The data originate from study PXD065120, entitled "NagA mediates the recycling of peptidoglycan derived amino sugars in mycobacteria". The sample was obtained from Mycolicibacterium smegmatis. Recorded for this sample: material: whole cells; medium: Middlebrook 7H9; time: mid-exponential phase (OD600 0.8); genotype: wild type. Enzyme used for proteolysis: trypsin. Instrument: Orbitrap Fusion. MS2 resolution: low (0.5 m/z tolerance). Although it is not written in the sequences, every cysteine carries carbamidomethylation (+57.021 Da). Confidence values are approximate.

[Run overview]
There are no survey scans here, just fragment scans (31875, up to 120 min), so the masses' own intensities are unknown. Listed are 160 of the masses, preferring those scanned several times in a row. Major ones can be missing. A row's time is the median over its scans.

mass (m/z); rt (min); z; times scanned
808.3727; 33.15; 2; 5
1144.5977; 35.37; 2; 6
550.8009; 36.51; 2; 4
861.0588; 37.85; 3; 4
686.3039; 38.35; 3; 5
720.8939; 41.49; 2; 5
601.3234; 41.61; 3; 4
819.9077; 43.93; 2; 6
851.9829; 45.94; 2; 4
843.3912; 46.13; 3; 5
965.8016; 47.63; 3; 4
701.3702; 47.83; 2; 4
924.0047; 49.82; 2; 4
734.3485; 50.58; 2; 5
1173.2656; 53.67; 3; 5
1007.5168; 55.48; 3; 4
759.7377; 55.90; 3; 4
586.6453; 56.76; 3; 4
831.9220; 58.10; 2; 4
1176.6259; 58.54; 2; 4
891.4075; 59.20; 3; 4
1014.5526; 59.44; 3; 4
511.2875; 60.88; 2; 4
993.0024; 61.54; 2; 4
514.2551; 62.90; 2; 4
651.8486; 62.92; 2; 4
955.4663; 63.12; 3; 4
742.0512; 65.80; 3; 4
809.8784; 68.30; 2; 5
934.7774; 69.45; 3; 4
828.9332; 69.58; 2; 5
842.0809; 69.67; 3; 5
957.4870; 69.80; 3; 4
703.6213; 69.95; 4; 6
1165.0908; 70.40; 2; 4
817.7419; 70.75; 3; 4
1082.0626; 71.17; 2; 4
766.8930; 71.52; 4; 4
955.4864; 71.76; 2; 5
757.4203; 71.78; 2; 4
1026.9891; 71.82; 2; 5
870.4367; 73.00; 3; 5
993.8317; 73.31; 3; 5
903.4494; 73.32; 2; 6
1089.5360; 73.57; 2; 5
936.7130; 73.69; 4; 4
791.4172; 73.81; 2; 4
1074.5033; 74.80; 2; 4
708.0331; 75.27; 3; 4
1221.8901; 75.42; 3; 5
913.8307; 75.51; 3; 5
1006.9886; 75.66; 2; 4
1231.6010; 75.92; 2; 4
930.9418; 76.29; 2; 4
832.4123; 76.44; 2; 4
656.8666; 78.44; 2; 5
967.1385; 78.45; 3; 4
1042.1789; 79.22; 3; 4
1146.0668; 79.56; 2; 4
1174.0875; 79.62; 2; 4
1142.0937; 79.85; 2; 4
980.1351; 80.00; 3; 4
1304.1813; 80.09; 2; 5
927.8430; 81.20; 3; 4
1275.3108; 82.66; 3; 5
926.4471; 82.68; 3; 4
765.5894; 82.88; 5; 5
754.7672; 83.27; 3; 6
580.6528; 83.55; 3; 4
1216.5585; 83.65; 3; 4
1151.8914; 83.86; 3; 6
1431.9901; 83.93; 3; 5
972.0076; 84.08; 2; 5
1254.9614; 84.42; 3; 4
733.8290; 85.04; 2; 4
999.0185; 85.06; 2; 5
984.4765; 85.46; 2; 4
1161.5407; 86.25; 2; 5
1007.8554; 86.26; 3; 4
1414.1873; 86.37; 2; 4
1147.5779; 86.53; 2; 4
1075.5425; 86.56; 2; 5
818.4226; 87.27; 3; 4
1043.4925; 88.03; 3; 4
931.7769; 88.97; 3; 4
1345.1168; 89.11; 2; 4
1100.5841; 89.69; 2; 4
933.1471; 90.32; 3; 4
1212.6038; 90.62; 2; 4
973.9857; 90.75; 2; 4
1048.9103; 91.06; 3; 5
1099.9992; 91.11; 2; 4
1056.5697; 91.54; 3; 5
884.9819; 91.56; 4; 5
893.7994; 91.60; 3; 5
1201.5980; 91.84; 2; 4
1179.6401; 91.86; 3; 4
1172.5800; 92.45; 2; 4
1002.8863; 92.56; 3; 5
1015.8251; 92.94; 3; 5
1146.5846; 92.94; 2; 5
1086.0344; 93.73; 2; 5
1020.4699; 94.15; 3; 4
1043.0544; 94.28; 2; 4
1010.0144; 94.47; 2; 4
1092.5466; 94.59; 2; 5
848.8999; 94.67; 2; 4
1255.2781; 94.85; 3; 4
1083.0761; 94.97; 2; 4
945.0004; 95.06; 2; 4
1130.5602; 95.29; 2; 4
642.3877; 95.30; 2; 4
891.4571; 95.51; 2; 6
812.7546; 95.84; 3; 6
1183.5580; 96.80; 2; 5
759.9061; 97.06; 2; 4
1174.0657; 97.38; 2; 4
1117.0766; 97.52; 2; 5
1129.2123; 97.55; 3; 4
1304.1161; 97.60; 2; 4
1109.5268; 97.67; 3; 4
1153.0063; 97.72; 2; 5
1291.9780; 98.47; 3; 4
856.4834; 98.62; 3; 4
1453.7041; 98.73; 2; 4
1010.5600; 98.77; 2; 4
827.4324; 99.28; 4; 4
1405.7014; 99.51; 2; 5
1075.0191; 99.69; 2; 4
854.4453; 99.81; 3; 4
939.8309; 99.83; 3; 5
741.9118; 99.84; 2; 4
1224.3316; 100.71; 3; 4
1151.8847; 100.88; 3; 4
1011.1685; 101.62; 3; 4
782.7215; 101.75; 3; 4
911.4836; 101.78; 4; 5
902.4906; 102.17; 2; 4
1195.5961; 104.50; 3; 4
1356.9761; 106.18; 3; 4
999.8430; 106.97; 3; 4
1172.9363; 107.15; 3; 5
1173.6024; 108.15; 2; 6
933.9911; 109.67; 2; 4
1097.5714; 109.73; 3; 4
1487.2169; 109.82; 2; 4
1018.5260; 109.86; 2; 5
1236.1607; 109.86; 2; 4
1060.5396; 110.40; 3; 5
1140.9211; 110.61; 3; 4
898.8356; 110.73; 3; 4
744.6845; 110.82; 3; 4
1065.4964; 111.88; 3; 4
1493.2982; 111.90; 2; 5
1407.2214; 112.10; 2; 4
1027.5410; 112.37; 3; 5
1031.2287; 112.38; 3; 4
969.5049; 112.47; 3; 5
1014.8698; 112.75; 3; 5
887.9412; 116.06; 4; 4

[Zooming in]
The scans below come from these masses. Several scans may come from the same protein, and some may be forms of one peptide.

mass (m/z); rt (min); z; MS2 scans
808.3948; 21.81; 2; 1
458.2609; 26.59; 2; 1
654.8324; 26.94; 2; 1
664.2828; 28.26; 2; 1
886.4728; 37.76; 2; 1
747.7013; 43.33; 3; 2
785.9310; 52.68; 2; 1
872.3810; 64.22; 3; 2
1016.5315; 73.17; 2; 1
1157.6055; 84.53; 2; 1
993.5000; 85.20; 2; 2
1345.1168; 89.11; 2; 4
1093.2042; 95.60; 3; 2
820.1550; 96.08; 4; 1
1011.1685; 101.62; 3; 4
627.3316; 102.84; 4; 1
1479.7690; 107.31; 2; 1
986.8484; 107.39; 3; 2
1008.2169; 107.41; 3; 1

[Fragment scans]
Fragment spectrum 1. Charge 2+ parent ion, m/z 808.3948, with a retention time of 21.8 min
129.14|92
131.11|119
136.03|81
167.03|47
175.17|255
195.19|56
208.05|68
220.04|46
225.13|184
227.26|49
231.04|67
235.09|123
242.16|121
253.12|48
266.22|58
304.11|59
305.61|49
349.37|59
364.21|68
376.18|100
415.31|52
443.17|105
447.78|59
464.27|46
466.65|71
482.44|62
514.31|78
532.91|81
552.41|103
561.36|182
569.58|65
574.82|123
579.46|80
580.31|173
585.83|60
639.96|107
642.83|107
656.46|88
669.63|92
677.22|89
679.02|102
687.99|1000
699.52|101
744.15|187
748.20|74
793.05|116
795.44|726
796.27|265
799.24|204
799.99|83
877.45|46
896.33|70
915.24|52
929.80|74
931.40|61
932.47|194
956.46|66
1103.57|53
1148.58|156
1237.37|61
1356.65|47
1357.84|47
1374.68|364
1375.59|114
Peak labels: y1 +R = 175.17 | y2 +E = 304.11 | y5 +GLS = 561.36 | y7 +PH = 795.44 | y8 +H = 932.47 | y10 +SE = 1148.58 | y10 2+ = 574.82 | y12 +PE = 1374.68 | y12 2+ = 687.99 | b2 +LQ = 242.16 | y12-H2O = 1356.65 | y12-H2O 2+ = 679.02 | b2-NH3 = 225.13 | parent-H2O 2+ = 799.24 | y7 iso1 = 796.27 | y12-H2O iso1 = 1357.84 | y12 iso1 = 1375.59
Peptide: LQPESEHPHGLSER
Estimated confidence: 99%
Other contenders: none
Source protein: Probable phosphoketolase (MSMEI_3526, I7GBR0)

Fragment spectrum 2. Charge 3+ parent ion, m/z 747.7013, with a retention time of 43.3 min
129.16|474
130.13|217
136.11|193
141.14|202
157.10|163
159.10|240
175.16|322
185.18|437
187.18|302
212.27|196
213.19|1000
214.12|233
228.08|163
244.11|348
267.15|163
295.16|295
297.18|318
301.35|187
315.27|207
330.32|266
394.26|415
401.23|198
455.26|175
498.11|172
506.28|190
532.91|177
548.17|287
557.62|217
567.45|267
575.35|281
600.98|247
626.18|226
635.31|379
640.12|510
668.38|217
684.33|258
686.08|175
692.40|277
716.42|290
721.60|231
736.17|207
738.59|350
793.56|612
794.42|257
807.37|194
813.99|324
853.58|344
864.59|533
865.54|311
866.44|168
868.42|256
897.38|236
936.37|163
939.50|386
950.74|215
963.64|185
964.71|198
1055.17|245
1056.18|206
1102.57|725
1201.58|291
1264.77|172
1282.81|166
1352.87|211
Peak labels: y1 +R = 175.16 | y3 +LL = 401.23 | y5 +YA = 635.31 | y6 +G = 692.40 | y7 +T = 793.56 | y8 +A = 864.59 | y9 +V = 963.64 | y12 +GDE = 1264.77 | y20 3+ = 686.08 | b2 +AD = 187.18 | b3 +G = 244.11 | b12 2+ = 575.35 | b13 2+ +E = 640.12 | y1-H2O = 157.10 | y4-NH3 = 455.26 | a2 = 159.10 | a4 = 315.27 | imm. Y = 136.11 | y7 iso1 = 794.42 | y8 iso1 = 865.54
Peptide: ADGVATTHHSGDEVATGYALLR
Estimated confidence: 99%
Other contenders: none
Source protein: Pyridoxamine 5'-phosphate oxidase family protein (MSMEG_6526, A0R6F1)

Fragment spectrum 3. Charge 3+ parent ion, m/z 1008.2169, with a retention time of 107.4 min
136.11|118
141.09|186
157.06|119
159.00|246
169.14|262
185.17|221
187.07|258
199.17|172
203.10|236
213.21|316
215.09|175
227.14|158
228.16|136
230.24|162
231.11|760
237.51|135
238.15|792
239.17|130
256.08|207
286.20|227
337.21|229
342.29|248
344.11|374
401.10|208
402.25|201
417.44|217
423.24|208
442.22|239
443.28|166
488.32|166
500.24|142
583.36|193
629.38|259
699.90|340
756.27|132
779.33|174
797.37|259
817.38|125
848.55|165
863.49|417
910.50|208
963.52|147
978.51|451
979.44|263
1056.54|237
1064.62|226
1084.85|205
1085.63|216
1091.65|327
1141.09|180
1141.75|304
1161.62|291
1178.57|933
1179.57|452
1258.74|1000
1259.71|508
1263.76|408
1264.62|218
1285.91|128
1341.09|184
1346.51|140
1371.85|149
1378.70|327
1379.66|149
Peak labels: y4 2+ = 238.15 | y7 +NFL = 848.55 | y11 = 1161.62 | y12 +P = 1258.74 | y13 +L = 1371.85 | y18 2+ = 963.52 | y20 2+ +AD = 1056.54 | y21 2+ +G = 1084.85 | y22 2+ +L = 1141.09 | b2 +TE = 231.11 | b3 +I = 344.11 | b6 +VEG = 629.38 | y1-H2O = 157.06 | a2 = 203.10 | y12 iso1 = 1259.71
Peptide: TEIVEGLLGADLVGFHLPGGAQNFLVLSR
Estimated confidence: 99%
Other contenders: none
Source protein: Trehalose-6-phosphate synthase (otsA, A0R4M9)

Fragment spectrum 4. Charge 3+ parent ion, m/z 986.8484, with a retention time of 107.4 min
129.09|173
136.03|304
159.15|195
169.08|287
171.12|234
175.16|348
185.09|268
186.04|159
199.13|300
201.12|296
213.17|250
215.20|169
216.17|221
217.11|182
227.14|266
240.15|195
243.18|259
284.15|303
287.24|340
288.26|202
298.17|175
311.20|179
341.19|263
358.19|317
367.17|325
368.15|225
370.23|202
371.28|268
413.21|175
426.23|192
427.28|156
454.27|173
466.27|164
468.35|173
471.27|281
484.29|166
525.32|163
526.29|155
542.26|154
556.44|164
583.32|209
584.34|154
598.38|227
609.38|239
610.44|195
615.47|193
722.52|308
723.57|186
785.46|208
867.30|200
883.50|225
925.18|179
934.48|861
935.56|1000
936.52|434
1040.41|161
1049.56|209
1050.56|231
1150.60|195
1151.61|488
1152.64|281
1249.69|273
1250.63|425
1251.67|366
Peak labels: y1 +R = 175.16 | y3 2+ +SY = 213.17 | y5 +LA = 609.38 | y6 +I = 722.52 | y8 +PD = 934.48 | y9 +D = 1049.56 | y10 +T = 1150.60 | y11 +V = 1249.69 | y16 2+ = 867.30 | b2 +TN = 216.17 | b3 +A = 287.24 | b4 +A = 358.19 | b5 +L = 471.27 | b6 +A = 542.26 | b9 +ELV = 883.50 | b2-NH3 = 199.13 | b4-NH3 = 341.19 | b5-NH3 = 454.27 | b6-NH3 or y9 2+ = 525.32 | imm. Y = 136.03 | y6 iso1 = 723.57
Peptide: TNAALAELVTELPEGTVVTDPDILASYR
Estimated confidence: 99%
Other contenders: none
Source protein: Glycolate oxidase FAD-linked subunit (MSMEI_4909, I7FRG0)

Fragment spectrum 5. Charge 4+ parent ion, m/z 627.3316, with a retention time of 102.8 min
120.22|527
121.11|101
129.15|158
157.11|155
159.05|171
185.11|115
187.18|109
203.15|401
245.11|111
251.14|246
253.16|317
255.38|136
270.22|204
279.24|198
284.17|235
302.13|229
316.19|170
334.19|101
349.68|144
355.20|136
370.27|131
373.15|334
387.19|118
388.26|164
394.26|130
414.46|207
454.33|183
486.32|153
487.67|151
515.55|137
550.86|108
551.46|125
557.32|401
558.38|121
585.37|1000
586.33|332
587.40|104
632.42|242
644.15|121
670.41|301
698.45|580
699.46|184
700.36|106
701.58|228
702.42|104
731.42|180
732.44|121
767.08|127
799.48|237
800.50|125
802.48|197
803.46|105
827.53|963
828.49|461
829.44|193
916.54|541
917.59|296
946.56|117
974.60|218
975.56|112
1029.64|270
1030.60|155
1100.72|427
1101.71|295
Peak labels: y3 +KLK = 388.26 | y5 +ED = 632.42 | y6 +V = 731.42 | y7 +A = 802.48 | y8 +N = 916.54 | y9 +I = 1029.64 | y9 2+ = 515.55 | y10 +A = 1100.72 | y10 2+ = 550.86 | y12 2+ +SV = 644.15 | y13 2+ +D = 701.58 | y14 2+ +M = 767.08 | b2 +IR = 270.22 | b4 +PS = 454.33 | b5 +M = 585.37 | b6 +L = 698.45 | b6 2+ = 349.68 | b7 +E = 827.53 | b7 2+ = 414.46 | b8 +F = 974.60 | y1-H2O = 129.15 | y4-NH3 = 486.32 | a6 = 670.41 | a7 = 799.48 | a8 = 946.56 | imm. F = 120.22 | b5 iso1 = 586.33 | b6 iso1 = 699.46 | y7 iso1 = 803.46 | b7 iso1 = 828.49 | y8 iso1 = 917.59 | b8 iso1 = 975.56 | y9 iso1 = 1030.60 | y10 iso1 = 1101.71
Peptide: IRPSMLEFMDSVAINAVEDKLK
Estimated confidence: 99%
Other contenders: none
Source protein: Glycolate oxidase FAD-linked subunit (MSMEI_4909, I7FRG0)

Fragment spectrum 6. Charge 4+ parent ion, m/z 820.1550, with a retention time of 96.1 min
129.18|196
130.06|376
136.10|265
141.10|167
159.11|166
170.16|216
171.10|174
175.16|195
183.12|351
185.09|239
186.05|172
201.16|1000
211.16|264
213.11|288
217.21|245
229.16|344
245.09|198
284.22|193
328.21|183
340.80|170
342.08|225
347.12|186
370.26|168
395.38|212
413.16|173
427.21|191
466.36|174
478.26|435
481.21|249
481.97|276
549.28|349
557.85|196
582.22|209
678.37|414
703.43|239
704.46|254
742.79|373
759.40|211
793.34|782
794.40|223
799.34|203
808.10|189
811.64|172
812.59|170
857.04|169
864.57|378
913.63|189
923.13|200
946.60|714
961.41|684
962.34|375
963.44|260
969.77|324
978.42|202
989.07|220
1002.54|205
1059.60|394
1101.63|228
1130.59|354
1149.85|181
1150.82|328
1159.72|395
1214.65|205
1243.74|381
Peak labels: y1 +R = 175.16 | y3 +TA = 347.12 | y4 +M = 478.26 | y5 +A = 549.28 | y6 +E = 678.37 | y7 +D = 793.34 | y8 +A = 864.57 | y9 +P = 961.41 | y9 2+ = 481.21 | y22 2+ = 1149.85 | b2 +EV = 229.16 | b19 2+ = 978.42 | b21 2+ +VF = 1101.63 | b2-H2O = 211.16 | b3-H2O = 342.08 | b16-H2O 2+ = 808.10 | a2 = 201.16 | y7 iso1 = 794.40 | y9 iso1 = 962.34
Peptide: EVMISVIAHAGDGNTHPLIVFDPADEAMTAR
Estimated confidence: 90%
Other contenders: none
Source protein: Glycolate oxidase FAD-linked subunit (MSMEI_4909, I7FRG0)

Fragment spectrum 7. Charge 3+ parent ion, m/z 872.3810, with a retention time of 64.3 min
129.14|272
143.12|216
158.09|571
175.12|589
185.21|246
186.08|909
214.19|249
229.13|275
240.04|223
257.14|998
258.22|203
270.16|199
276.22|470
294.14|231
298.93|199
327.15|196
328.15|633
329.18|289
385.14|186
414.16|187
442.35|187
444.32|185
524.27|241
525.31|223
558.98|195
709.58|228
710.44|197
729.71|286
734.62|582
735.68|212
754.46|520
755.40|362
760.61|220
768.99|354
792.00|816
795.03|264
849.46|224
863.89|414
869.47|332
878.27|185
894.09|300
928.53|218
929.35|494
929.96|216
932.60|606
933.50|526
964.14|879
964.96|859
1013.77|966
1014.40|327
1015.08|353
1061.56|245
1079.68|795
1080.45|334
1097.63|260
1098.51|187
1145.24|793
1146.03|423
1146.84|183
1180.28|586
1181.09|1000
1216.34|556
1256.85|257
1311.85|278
Peak labels: y1 +R = 175.12 | y4 +FMA = 524.27 | y5 2+ +E = 327.15 | y6 +T = 754.46 | y7 +D = 869.47 | y14 2+ = 734.62 | y15 2+ +D = 792.00 | y16 2+ +D = 849.46 | y18 2+ +AS = 928.53 | y19 2+ +A = 964.14 | y20 2+ +V = 1013.77 | y23 2+ +AMM = 1180.28 | b2 +NA = 186.08 | b3 +A = 257.14 | b3 2+ = 129.14 | b4 +A = 328.15 | b3-NH3 = 240.04 | a2 = 158.09 | a3 or y2-NH3 = 229.13
Peptide: NAAAMMVAASDDRGAAGADDTEFMAR
Estimated confidence: 99%
Other contenders: none
Source protein: Glycolate oxidase FAD-linked subunit (MSMEI_4909, I7FRG0)

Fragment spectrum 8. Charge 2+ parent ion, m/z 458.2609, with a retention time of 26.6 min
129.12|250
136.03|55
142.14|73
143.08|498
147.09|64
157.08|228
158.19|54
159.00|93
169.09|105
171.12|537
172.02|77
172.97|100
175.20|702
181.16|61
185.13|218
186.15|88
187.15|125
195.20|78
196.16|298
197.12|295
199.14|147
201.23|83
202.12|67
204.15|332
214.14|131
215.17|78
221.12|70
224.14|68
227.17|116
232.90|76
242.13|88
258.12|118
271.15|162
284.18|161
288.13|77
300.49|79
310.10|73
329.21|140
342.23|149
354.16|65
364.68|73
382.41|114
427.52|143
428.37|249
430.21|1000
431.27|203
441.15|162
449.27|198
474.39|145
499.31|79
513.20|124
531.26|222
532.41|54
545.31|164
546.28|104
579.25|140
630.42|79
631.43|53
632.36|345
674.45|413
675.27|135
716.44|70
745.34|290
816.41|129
Peak labels: y1 +K = 147.09 | y2 +G = 204.15 | y4 +PE = 430.21 | y5 +T = 531.26 | y6 +T = 632.36 | y7 +L = 745.34 | y8 +A = 816.41 | b2 +VA = 171.12 | b3 +L = 284.18 | y1-H2O = 129.12 | y5-H2O = 513.20 | a2 = 143.08 | parent-H2O 2+ = 449.27 | y4 iso1 = 431.27 | y5 iso1 = 532.41
Peptide: VALTTPEGK
Estimated confidence: 99%
Other contenders: none
Source protein: Mycothiol-dependent maleylpyruvate isomerase metal-binding domain-containing protein (MSMEG_0703, A0QQC2)

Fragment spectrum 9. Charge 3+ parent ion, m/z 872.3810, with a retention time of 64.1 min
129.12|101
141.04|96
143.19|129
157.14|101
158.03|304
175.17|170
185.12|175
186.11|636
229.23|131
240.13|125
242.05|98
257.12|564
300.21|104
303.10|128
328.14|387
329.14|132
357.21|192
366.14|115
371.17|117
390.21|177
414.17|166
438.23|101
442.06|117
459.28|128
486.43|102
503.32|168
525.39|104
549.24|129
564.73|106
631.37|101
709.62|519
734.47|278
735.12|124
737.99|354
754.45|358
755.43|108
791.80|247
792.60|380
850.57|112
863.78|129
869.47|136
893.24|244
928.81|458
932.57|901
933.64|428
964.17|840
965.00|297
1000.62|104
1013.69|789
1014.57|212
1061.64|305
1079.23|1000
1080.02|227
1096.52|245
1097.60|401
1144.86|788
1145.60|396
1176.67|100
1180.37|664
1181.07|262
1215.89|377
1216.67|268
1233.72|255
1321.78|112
The same precursor as scan 7 and at about the same time. Shared peaks include that scan's y6, y7, y14 2+, y15 2+, y18 2+, y19 2+, y20 2+ and y23 2+.
Peak labels: y1 +R = 175.17 | y6 = 754.45 | y7 +D = 869.47 | y14 2+ = 734.47 | y15 2+ +D = 791.80 | y17 2+ +SD = 893.24 | y18 2+ +A = 928.81 | y19 2+ +A = 964.17 | y20 2+ +V = 1013.69 | y21 2+ +M = 1079.23 | y22 2+ +M = 1144.86 | y23 2+ +A = 1180.37 | y24 2+ +A = 1215.89 | b2 +NA = 186.11 | b3 +A = 257.12 | b4 +A = 328.14 | b5 +M = 459.28 | y1-H2O = 157.14 | b3-NH3 = 240.13 | b24-H2O 2+ = 1176.67 | a2 = 158.03 | a4 = 300.21 | a3 or y2-NH3 = 229.23 | y6 iso1 = 755.43
Peptide: NAAAMMVAASDDRGAAGADDTEFMAR
Estimated confidence: 99%
Other contenders: none
Source protein: Glycolate oxidase FAD-linked subunit (MSMEI_4909, I7FRG0)

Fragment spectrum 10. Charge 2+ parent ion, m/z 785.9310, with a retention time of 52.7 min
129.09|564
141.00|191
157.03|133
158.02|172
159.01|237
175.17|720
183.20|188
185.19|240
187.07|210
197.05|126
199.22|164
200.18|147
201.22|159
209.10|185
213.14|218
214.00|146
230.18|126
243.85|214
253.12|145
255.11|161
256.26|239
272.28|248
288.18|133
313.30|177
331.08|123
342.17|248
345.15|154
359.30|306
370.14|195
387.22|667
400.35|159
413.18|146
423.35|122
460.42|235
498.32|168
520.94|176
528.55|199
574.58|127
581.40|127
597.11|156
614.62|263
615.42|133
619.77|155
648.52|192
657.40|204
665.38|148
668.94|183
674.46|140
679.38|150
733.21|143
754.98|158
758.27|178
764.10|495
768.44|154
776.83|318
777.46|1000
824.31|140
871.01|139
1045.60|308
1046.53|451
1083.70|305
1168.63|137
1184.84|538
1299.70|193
Peak labels: y1 +R = 175.17 | y3 +PS = 359.30 | y10 = 1083.70 | y11 +T = 1184.84 | y12 +D = 1299.70 | b2 +RD = 272.28 | b3 +D = 387.22 | b2-NH3 = 255.11 | b3-NH3 = 370.14 | a1 = 129.09 | y4 or a4 = 460.42 | parent-H2O 2+ = 776.83
Peptide: RDDTVLVQLATPSR
Estimated confidence: 99%
Other contenders: none
Source protein: Trehalose-6-phosphate synthase (otsA, A0R4M9)

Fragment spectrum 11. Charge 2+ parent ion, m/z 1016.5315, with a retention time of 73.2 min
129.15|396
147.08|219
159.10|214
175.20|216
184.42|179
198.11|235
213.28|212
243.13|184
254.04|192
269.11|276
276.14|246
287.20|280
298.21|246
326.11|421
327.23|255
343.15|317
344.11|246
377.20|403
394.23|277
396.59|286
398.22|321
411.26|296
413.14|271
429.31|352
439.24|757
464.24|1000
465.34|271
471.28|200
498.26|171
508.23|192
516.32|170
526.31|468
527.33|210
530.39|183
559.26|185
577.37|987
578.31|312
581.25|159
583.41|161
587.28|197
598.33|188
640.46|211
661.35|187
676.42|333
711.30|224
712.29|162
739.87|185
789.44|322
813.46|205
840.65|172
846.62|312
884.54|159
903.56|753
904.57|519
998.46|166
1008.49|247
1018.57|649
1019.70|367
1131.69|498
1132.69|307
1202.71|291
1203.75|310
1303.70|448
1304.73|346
Peak labels: y1 +K = 147.08 | y2 +E = 276.14 | y3 +T = 377.20 | y4 +S = 464.24 | y5 +L = 577.37 | y6 +V = 676.42 | y7 +L = 789.44 | y8 +G = 846.62 | y9 +G = 903.56 | y10 +D = 1018.57 | y11 +I = 1131.69 | y12 +A = 1202.71 | y13 +T = 1303.70 | b2 +GA = 129.15 | b4 +GT = 287.20 | y5-H2O = 559.26 | b4-H2O = 269.11 | b5-H2O = 326.11 | b6-H2O = 439.24 | b7-H2O = 526.31 | b8-H2O = 583.41 | b9-H2O = 640.46 | b10-H2O = 711.30 | a6 = 429.31 | a7 = 516.32 | y4 iso1 = 465.34 | b7-H2O iso1 = 527.33 | y5 iso1 = 578.31 | y9 iso1 = 904.57 | y10 iso1 = 1019.70 | y11 iso1 = 1132.69 | y13 iso1 = 1304.73
Peptide: GAGTGLSGGATAIDGGLVLSTEK
Estimated confidence: 99%
Other contenders: none
Source protein: Glycolate oxidase FAD-linked subunit (MSMEI_4909, I7FRG0)

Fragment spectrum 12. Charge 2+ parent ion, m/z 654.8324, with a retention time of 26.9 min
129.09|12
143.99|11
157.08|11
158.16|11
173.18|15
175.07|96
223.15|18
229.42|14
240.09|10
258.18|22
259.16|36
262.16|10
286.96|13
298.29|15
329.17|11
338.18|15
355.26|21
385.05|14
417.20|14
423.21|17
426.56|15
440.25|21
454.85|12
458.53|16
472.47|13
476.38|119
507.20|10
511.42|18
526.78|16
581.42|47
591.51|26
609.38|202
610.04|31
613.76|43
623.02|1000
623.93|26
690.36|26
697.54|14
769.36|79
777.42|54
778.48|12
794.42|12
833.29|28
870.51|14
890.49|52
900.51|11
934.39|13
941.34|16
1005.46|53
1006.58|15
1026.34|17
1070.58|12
Peak labels: y1 +R = 175.07 | y4 +TVT = 476.38 | y7 +SVD = 777.42 | y8 +I = 890.49 | y10 2+ +RD = 581.42 | b7 = 833.29 | y2-H2O = 258.18 | y2-NH3 = 259.16 | y7 iso1 = 778.48
Peptide: M(+15.99)RDISVDTVTR
Estimated confidence: 99%
Other contenders: none
Source protein: Glycolate oxidase FAD-linked subunit (MSMEI_4909, I7FRG0)

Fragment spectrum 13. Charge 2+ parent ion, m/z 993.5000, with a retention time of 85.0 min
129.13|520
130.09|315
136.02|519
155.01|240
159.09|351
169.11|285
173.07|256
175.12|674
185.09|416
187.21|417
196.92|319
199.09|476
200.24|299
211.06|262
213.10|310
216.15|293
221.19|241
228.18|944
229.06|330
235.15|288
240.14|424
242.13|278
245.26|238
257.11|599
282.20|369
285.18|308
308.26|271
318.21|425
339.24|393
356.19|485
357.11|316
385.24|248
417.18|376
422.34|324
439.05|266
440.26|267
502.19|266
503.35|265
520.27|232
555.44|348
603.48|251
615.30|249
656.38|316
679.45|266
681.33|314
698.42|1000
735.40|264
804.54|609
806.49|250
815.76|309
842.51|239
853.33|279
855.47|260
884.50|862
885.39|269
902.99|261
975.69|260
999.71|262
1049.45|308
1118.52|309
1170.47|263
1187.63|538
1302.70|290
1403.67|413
Peak labels: y1 +R = 175.12 | y3 +LE = 417.18 | y6 +PAL = 698.42 | y7 +W = 884.50 | y8 +D = 999.71 | y10 +ST = 1187.63 | y11 +D = 1302.70 | y12 +T = 1403.67 | b2 +VQ = 228.18 | b3 +Q = 356.19 | b2-NH3 = 211.06 | b3-NH3 = 339.24 | a6 = 656.38 | imm. W = 159.09 | y7 iso1 = 885.39
Peptide: VQQQVTDSTDWPALLER
Estimated confidence: 99%
Other contenders: none
Source protein: Mycothiol-dependent maleylpyruvate isomerase metal-binding domain-containing protein (MSMEG_0703, A0QQC2)

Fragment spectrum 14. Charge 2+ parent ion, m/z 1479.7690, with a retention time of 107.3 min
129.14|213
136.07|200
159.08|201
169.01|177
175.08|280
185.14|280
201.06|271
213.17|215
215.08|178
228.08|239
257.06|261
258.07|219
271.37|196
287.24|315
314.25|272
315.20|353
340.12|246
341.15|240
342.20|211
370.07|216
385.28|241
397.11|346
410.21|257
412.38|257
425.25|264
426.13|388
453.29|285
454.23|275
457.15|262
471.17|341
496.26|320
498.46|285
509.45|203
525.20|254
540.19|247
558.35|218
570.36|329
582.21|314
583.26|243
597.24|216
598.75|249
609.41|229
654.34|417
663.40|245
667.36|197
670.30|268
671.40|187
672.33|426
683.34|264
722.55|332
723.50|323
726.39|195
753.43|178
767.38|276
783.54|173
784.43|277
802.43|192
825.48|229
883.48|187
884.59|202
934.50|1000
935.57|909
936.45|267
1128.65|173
Same neutral mass as scan 4, at another charge and at about the same time. Shared peaks include that scan's b3, b5, b9, y1, y5, y6 and y8.
Peak labels: y1 +R = 175.08 | y3 +SY = 425.25 | y4 +A = 496.26 | y5 +L = 609.41 | y6 +I = 722.55 | y8 +PD = 934.50 | b3 +TNA = 287.24 | b5 +AL = 471.17 | b8 +AEL = 784.43 | b9 +V = 883.48 | b4-H2O = 340.12 | b5-H2O = 453.29 | b6-NH3 = 525.20 | b7-NH3 = 654.34 | b8-NH3 = 767.38 | imm. Y = 136.07
Peptide: TNAALAELVTELPEGTVVTDPDILASYR
Estimated confidence: 90%
Other contenders: none
Source protein: Glycolate oxidase FAD-linked subunit (MSMEI_4909, I7FRG0)

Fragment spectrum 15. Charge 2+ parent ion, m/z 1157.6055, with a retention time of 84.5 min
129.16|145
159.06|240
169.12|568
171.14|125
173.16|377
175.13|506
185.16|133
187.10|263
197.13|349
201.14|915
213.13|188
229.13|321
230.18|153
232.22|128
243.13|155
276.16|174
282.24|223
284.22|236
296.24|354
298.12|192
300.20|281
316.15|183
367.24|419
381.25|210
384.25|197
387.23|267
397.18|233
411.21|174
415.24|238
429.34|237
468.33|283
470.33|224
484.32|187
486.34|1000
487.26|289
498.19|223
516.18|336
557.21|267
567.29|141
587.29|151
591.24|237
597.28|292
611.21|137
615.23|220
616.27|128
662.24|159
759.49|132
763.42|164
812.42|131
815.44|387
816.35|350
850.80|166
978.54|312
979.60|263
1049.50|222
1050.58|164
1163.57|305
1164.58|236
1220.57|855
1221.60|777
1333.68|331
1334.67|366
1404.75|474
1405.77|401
Peak labels: y1 +R = 175.13 | y2 +T = 276.16 | y4 +PL = 486.34 | y5 +A = 557.21 | y8 +GSN = 815.44 | y9 +Y = 978.54 | y10 +A = 1049.50 | y11 +N = 1163.57 | y12 +G = 1220.57 | y13 +L = 1333.68 | y14 +A = 1404.75 | b2 +SL = 201.14 | b3 +V = 300.20 | b4 +E = 429.34 | b6 +GE = 615.23 | b3-H2O = 282.24 | b4-H2O = 411.21 | b6-H2O = 597.28 | a2 = 173.16 | a6 = 587.29 | y4-H2O or b5-H2O = 468.33 | y4 iso1 = 487.26 | y10 iso1 = 1050.58 | y11 iso1 = 1164.58 | y12 iso1 = 1221.60 | y14 iso1 = 1405.77
Peptide: SLVEGEPVVALGNAYGSNAPLTR
Estimated confidence: 99%
Other contenders: none
Source protein: Serine protease PepA (MSMEI_6124, I7GGA6)

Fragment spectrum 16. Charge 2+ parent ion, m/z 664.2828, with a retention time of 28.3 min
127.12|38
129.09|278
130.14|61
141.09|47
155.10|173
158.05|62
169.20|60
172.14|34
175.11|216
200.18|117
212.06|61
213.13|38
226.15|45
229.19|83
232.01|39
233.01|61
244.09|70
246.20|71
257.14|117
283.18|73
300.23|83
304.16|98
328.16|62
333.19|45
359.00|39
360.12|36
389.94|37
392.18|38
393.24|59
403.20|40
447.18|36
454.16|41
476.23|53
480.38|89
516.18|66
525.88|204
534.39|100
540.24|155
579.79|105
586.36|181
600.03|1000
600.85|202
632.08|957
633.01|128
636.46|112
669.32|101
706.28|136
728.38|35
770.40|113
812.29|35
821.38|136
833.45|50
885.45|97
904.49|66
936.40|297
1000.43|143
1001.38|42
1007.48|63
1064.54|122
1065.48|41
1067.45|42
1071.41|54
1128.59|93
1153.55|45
Peak labels: y1 +R = 175.11 | y2 +A = 246.20 | y3 +M(+15.99) = 393.24 | y4 +F = 540.24 | y5 +E = 669.32 | y6 +T = 770.40 | y7 +D = 885.45 | y8 +D = 1000.43 | y9 +A = 1071.41 | y10 +G = 1128.59 | y11 2+ +A = 600.03 | b2 +GA = 129.09 | b3 +A = 200.18 | b4 +G = 257.14 | b5 +A = 328.16 | b12 = 1153.55 | y1-NH3 = 158.05 | a3 = 172.14 | a5 = 300.23 | a4 or y2-NH3 = 229.19 | y8 iso1 = 1001.38
Peptide: GAAGADDTEFM(+15.99)AR
Estimated confidence: 99%
Other contenders: none
Source protein: Glycolate oxidase FAD-linked subunit (MSMEI_4909, I7FRG0)

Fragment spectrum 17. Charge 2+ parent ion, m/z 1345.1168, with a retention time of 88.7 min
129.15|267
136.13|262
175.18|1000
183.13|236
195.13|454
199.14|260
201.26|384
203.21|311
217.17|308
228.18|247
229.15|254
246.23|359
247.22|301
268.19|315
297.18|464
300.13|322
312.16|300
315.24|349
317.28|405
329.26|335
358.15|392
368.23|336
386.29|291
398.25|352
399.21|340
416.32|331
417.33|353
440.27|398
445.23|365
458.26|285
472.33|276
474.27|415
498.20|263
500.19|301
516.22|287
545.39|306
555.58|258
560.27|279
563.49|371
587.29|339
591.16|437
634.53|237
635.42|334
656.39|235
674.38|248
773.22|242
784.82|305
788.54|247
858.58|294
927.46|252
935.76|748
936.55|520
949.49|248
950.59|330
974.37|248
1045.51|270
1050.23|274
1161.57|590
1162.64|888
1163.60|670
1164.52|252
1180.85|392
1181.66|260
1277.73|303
Peak labels: y1 +R = 175.18 | y2 +A = 246.23 | y3 +A = 317.28 | y4 +V = 416.32 | y5 +F = 563.49 | y6 +A = 634.53 | y9 +EGE = 949.49 | y11 +PD = 1161.57 | y20 2+ = 1050.23 | y2-H2O = 228.18 | y4-H2O = 398.25 | y5-H2O = 545.39 | b4-H2O = 445.23 | b5-H2O = 516.22 | b2-H2O or y2-NH3 = 229.15
Peptide: VFSEAGATEVFSTSDPDEGEAFVAAR
Estimated confidence: 90%
Other contenders: none
Source protein: Glycolate oxidase FAD-linked subunit (MSMEI_4909, I7FRG0)

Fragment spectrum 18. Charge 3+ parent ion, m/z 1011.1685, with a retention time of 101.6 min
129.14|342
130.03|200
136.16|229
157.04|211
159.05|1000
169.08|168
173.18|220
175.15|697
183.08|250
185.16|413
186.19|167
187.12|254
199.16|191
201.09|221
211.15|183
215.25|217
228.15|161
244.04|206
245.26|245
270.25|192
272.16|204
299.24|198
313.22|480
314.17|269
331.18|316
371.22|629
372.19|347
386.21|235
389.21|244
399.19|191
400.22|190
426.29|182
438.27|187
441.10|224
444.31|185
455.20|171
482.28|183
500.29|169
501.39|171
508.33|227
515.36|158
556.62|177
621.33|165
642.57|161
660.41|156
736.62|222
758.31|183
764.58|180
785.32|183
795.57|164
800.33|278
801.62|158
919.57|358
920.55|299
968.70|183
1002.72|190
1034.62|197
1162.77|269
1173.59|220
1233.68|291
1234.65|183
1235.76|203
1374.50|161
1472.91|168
Peak labels: y1 +R = 175.15 | y3 +PV = 371.22 | y4 +H = 508.33 | y5 +L = 621.33 | y8 +GLQ = 919.57 | y9 +D = 1034.62 | y10 +Q = 1162.77 | y13 2+ +PIV = 736.62 | b3 +GSW = 331.18 | b4 +I = 444.31 | b5 +G = 501.39 | b7 +WA = 758.31 | b3-H2O = 313.22 | b4-H2O = 426.29 | imm. W = 159.05
Peptide: GSWIGWAGVADSDEEPIVQDGLQLHPVR
Estimated confidence: 90%
Other contenders: none
Source protein: Trehalose-6-phosphate synthase (otsA, A0R4M9)

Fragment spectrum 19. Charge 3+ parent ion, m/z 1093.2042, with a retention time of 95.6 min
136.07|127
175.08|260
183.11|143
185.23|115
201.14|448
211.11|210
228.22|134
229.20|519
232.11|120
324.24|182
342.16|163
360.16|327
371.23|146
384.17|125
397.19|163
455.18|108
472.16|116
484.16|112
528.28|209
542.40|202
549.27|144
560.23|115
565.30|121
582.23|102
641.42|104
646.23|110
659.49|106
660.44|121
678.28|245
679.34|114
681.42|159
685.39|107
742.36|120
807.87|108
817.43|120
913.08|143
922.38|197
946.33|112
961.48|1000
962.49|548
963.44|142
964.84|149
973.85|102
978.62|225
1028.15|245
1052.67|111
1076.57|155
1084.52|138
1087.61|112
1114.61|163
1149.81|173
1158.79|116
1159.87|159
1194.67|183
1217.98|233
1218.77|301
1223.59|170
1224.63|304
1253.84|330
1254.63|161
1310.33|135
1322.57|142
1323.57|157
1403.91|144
Same neutral mass as scan 6, at another charge. The peaks in common include scan 6's b2, b19 2+, y1, y5, y6, y9 and y22 2+.
Peak labels: y1 +R = 175.08 | y5 = 549.27 | y6 +E = 678.28 | y7 2+ +D = 397.19 | y9 +PA = 961.48 | y12 +VFD = 1322.57 | y22 2+ = 1149.81 | y23 2+ +H = 1217.98 | y24 2+ +A = 1253.84 | y25 2+ +I = 1310.33 | b2 +EV = 229.20 | b3 +M = 360.16 | b5 +IS = 560.23 | b6 +V = 659.49 | b19 2+ = 978.62 | b2-H2O = 211.11 | b3-H2O = 342.16 | b4-H2O = 455.18 | b16-H2O 2+ = 807.87 | b18-H2O 2+ = 913.08 | a2 = 201.14 | y19 2+ or b20 2+ = 1028.15 | y10 or y20-H2O 2+ = 1076.57 | y11 or b12 = 1223.59 | y6 iso1 = 679.34 | y9 iso1 = 962.49
Peptide: EVMISVIAHAGDGNTHPLIVFDPADEAMTAR
Estimated confidence: 99%
Other contenders: none
Source protein: Glycolate oxidase FAD-linked subunit (MSMEI_4909, I7FRG0)

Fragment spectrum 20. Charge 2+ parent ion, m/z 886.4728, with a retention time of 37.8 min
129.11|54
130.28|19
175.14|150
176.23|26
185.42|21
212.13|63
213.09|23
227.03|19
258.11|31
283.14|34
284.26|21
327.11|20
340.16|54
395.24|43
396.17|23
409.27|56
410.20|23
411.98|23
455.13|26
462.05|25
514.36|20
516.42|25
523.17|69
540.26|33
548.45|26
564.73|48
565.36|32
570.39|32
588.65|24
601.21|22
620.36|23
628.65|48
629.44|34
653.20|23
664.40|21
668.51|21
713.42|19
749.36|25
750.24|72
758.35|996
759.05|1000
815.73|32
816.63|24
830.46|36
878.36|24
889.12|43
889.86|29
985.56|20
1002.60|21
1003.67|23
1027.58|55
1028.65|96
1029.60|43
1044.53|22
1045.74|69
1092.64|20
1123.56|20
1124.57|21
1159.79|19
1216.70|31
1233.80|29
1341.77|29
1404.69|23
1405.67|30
Peak labels: y1 +R = 175.14 | y3 +PH = 409.27 | y4 +R = 565.36 | y5 +V = 664.40 | y9 = 1044.53 | y14 2+ = 758.35 | b3 +AAD = 258.11 | b6 +PNA = 540.26 | y4-NH3 = 548.45 | y9-NH3 = 1027.58
Peptide: AADPNAGMPLAVVRPHR
Estimated confidence: 99%
Other contenders: none
Source protein: Glycolate oxidase FAD-linked subunit (MSMEI_4909, I7FRG0)

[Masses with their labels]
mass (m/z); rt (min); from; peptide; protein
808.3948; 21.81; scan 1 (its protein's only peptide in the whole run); LQPESEHPHGLSER; Probable phosphoketolase (I7GBR0) (rests on one peptide)
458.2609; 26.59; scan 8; VALTTPEGK; Mycothiol-dependent maleylpyruvate isomerase metal-binding domain-containing protein (A0QQC2)
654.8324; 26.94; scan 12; M(+15.99)RDISVDTVTR; Glycolate oxidase FAD-linked subunit (I7FRG0)
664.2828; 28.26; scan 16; GAAGADDTEFM(+15.99)AR; Glycolate oxidase FAD-linked subunit (I7FRG0)
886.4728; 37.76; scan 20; AADPNAGMPLAVVRPHR; Glycolate oxidase FAD-linked subunit (I7FRG0)
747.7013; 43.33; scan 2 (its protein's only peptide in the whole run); ADGVATTHHSGDEVATGYALLR; Pyridoxamine 5'-phosphate oxidase family protein (A0R6F1) (rests on one peptide)
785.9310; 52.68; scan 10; RDDTVLVQLATPSR; otsA
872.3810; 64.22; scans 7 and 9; NAAAMMVAASDDRGAAGADDTEFMAR; Glycolate oxidase FAD-linked subunit (I7FRG0)
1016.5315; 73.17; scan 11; GAGTGLSGGATAIDGGLVLSTEK; Glycolate oxidase FAD-linked subunit (I7FRG0)
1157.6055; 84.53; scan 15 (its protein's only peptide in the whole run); SLVEGEPVVALGNAYGSNAPLTR; Serine protease PepA (I7GGA6) (rests on one peptide)
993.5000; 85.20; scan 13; VQQQVTDSTDWPALLER; Mycothiol-dependent maleylpyruvate isomerase metal-binding domain-containing protein (A0QQC2)
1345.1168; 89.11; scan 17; VFSEAGATEVFSTSDPDEGEAFVAAR; Glycolate oxidase FAD-linked subunit (I7FRG0)
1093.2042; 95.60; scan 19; EVMISVIAHAGDGNTHPLIVFDPADEAMTAR; Glycolate oxidase FAD-linked subunit (I7FRG0)
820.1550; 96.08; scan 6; EVMISVIAHAGDGNTHPLIVFDPADEAMTAR; Glycolate oxidase FAD-linked subunit (I7FRG0)
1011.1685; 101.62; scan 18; GSWIGWAGVADSDEEPIVQDGLQLHPVR; otsA
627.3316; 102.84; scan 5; IRPSMLEFMDSVAINAVEDKLK; Glycolate oxidase FAD-linked subunit (I7FRG0)
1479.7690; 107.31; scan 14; TNAALAELVTELPEGTVVTDPDILASYR; Glycolate oxidase FAD-linked subunit (I7FRG0)
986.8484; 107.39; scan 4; TNAALAELVTELPEGTVVTDPDILASYR; Glycolate oxidase FAD-linked subunit (I7FRG0)
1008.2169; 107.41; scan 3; TEIVEGLLGADLVGFHLPGGAQNFLVLSR; otsA

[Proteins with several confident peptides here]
- Scans 3, 10 and 18: 3 peptides of Trehalose-6-phosphate synthase (otsA, A0R4M9). These scans cover residues 57-84, 188-216 and 315-328 of its 503 residues.
- Scans 4, 5, 6, 7, 9, 11, 12, 14, 16, 17, 19 and 20: 9 peptides of Glycolate oxidase FAD-linked subunit (MSMEI_4909, I7FRG0). These scans cover residues 2-29, 33-49, 71-104, 243-264, 270-321 and 361-391 of its 455 residues.
- Scans 8 and 13: 2 peptides of Mycothiol-dependent maleylpyruvate isomerase metal-binding domain-containing protein (MSMEG_0703, A0QQC2). These scans cover residues 63-79 and 148-156 of its 207 residues.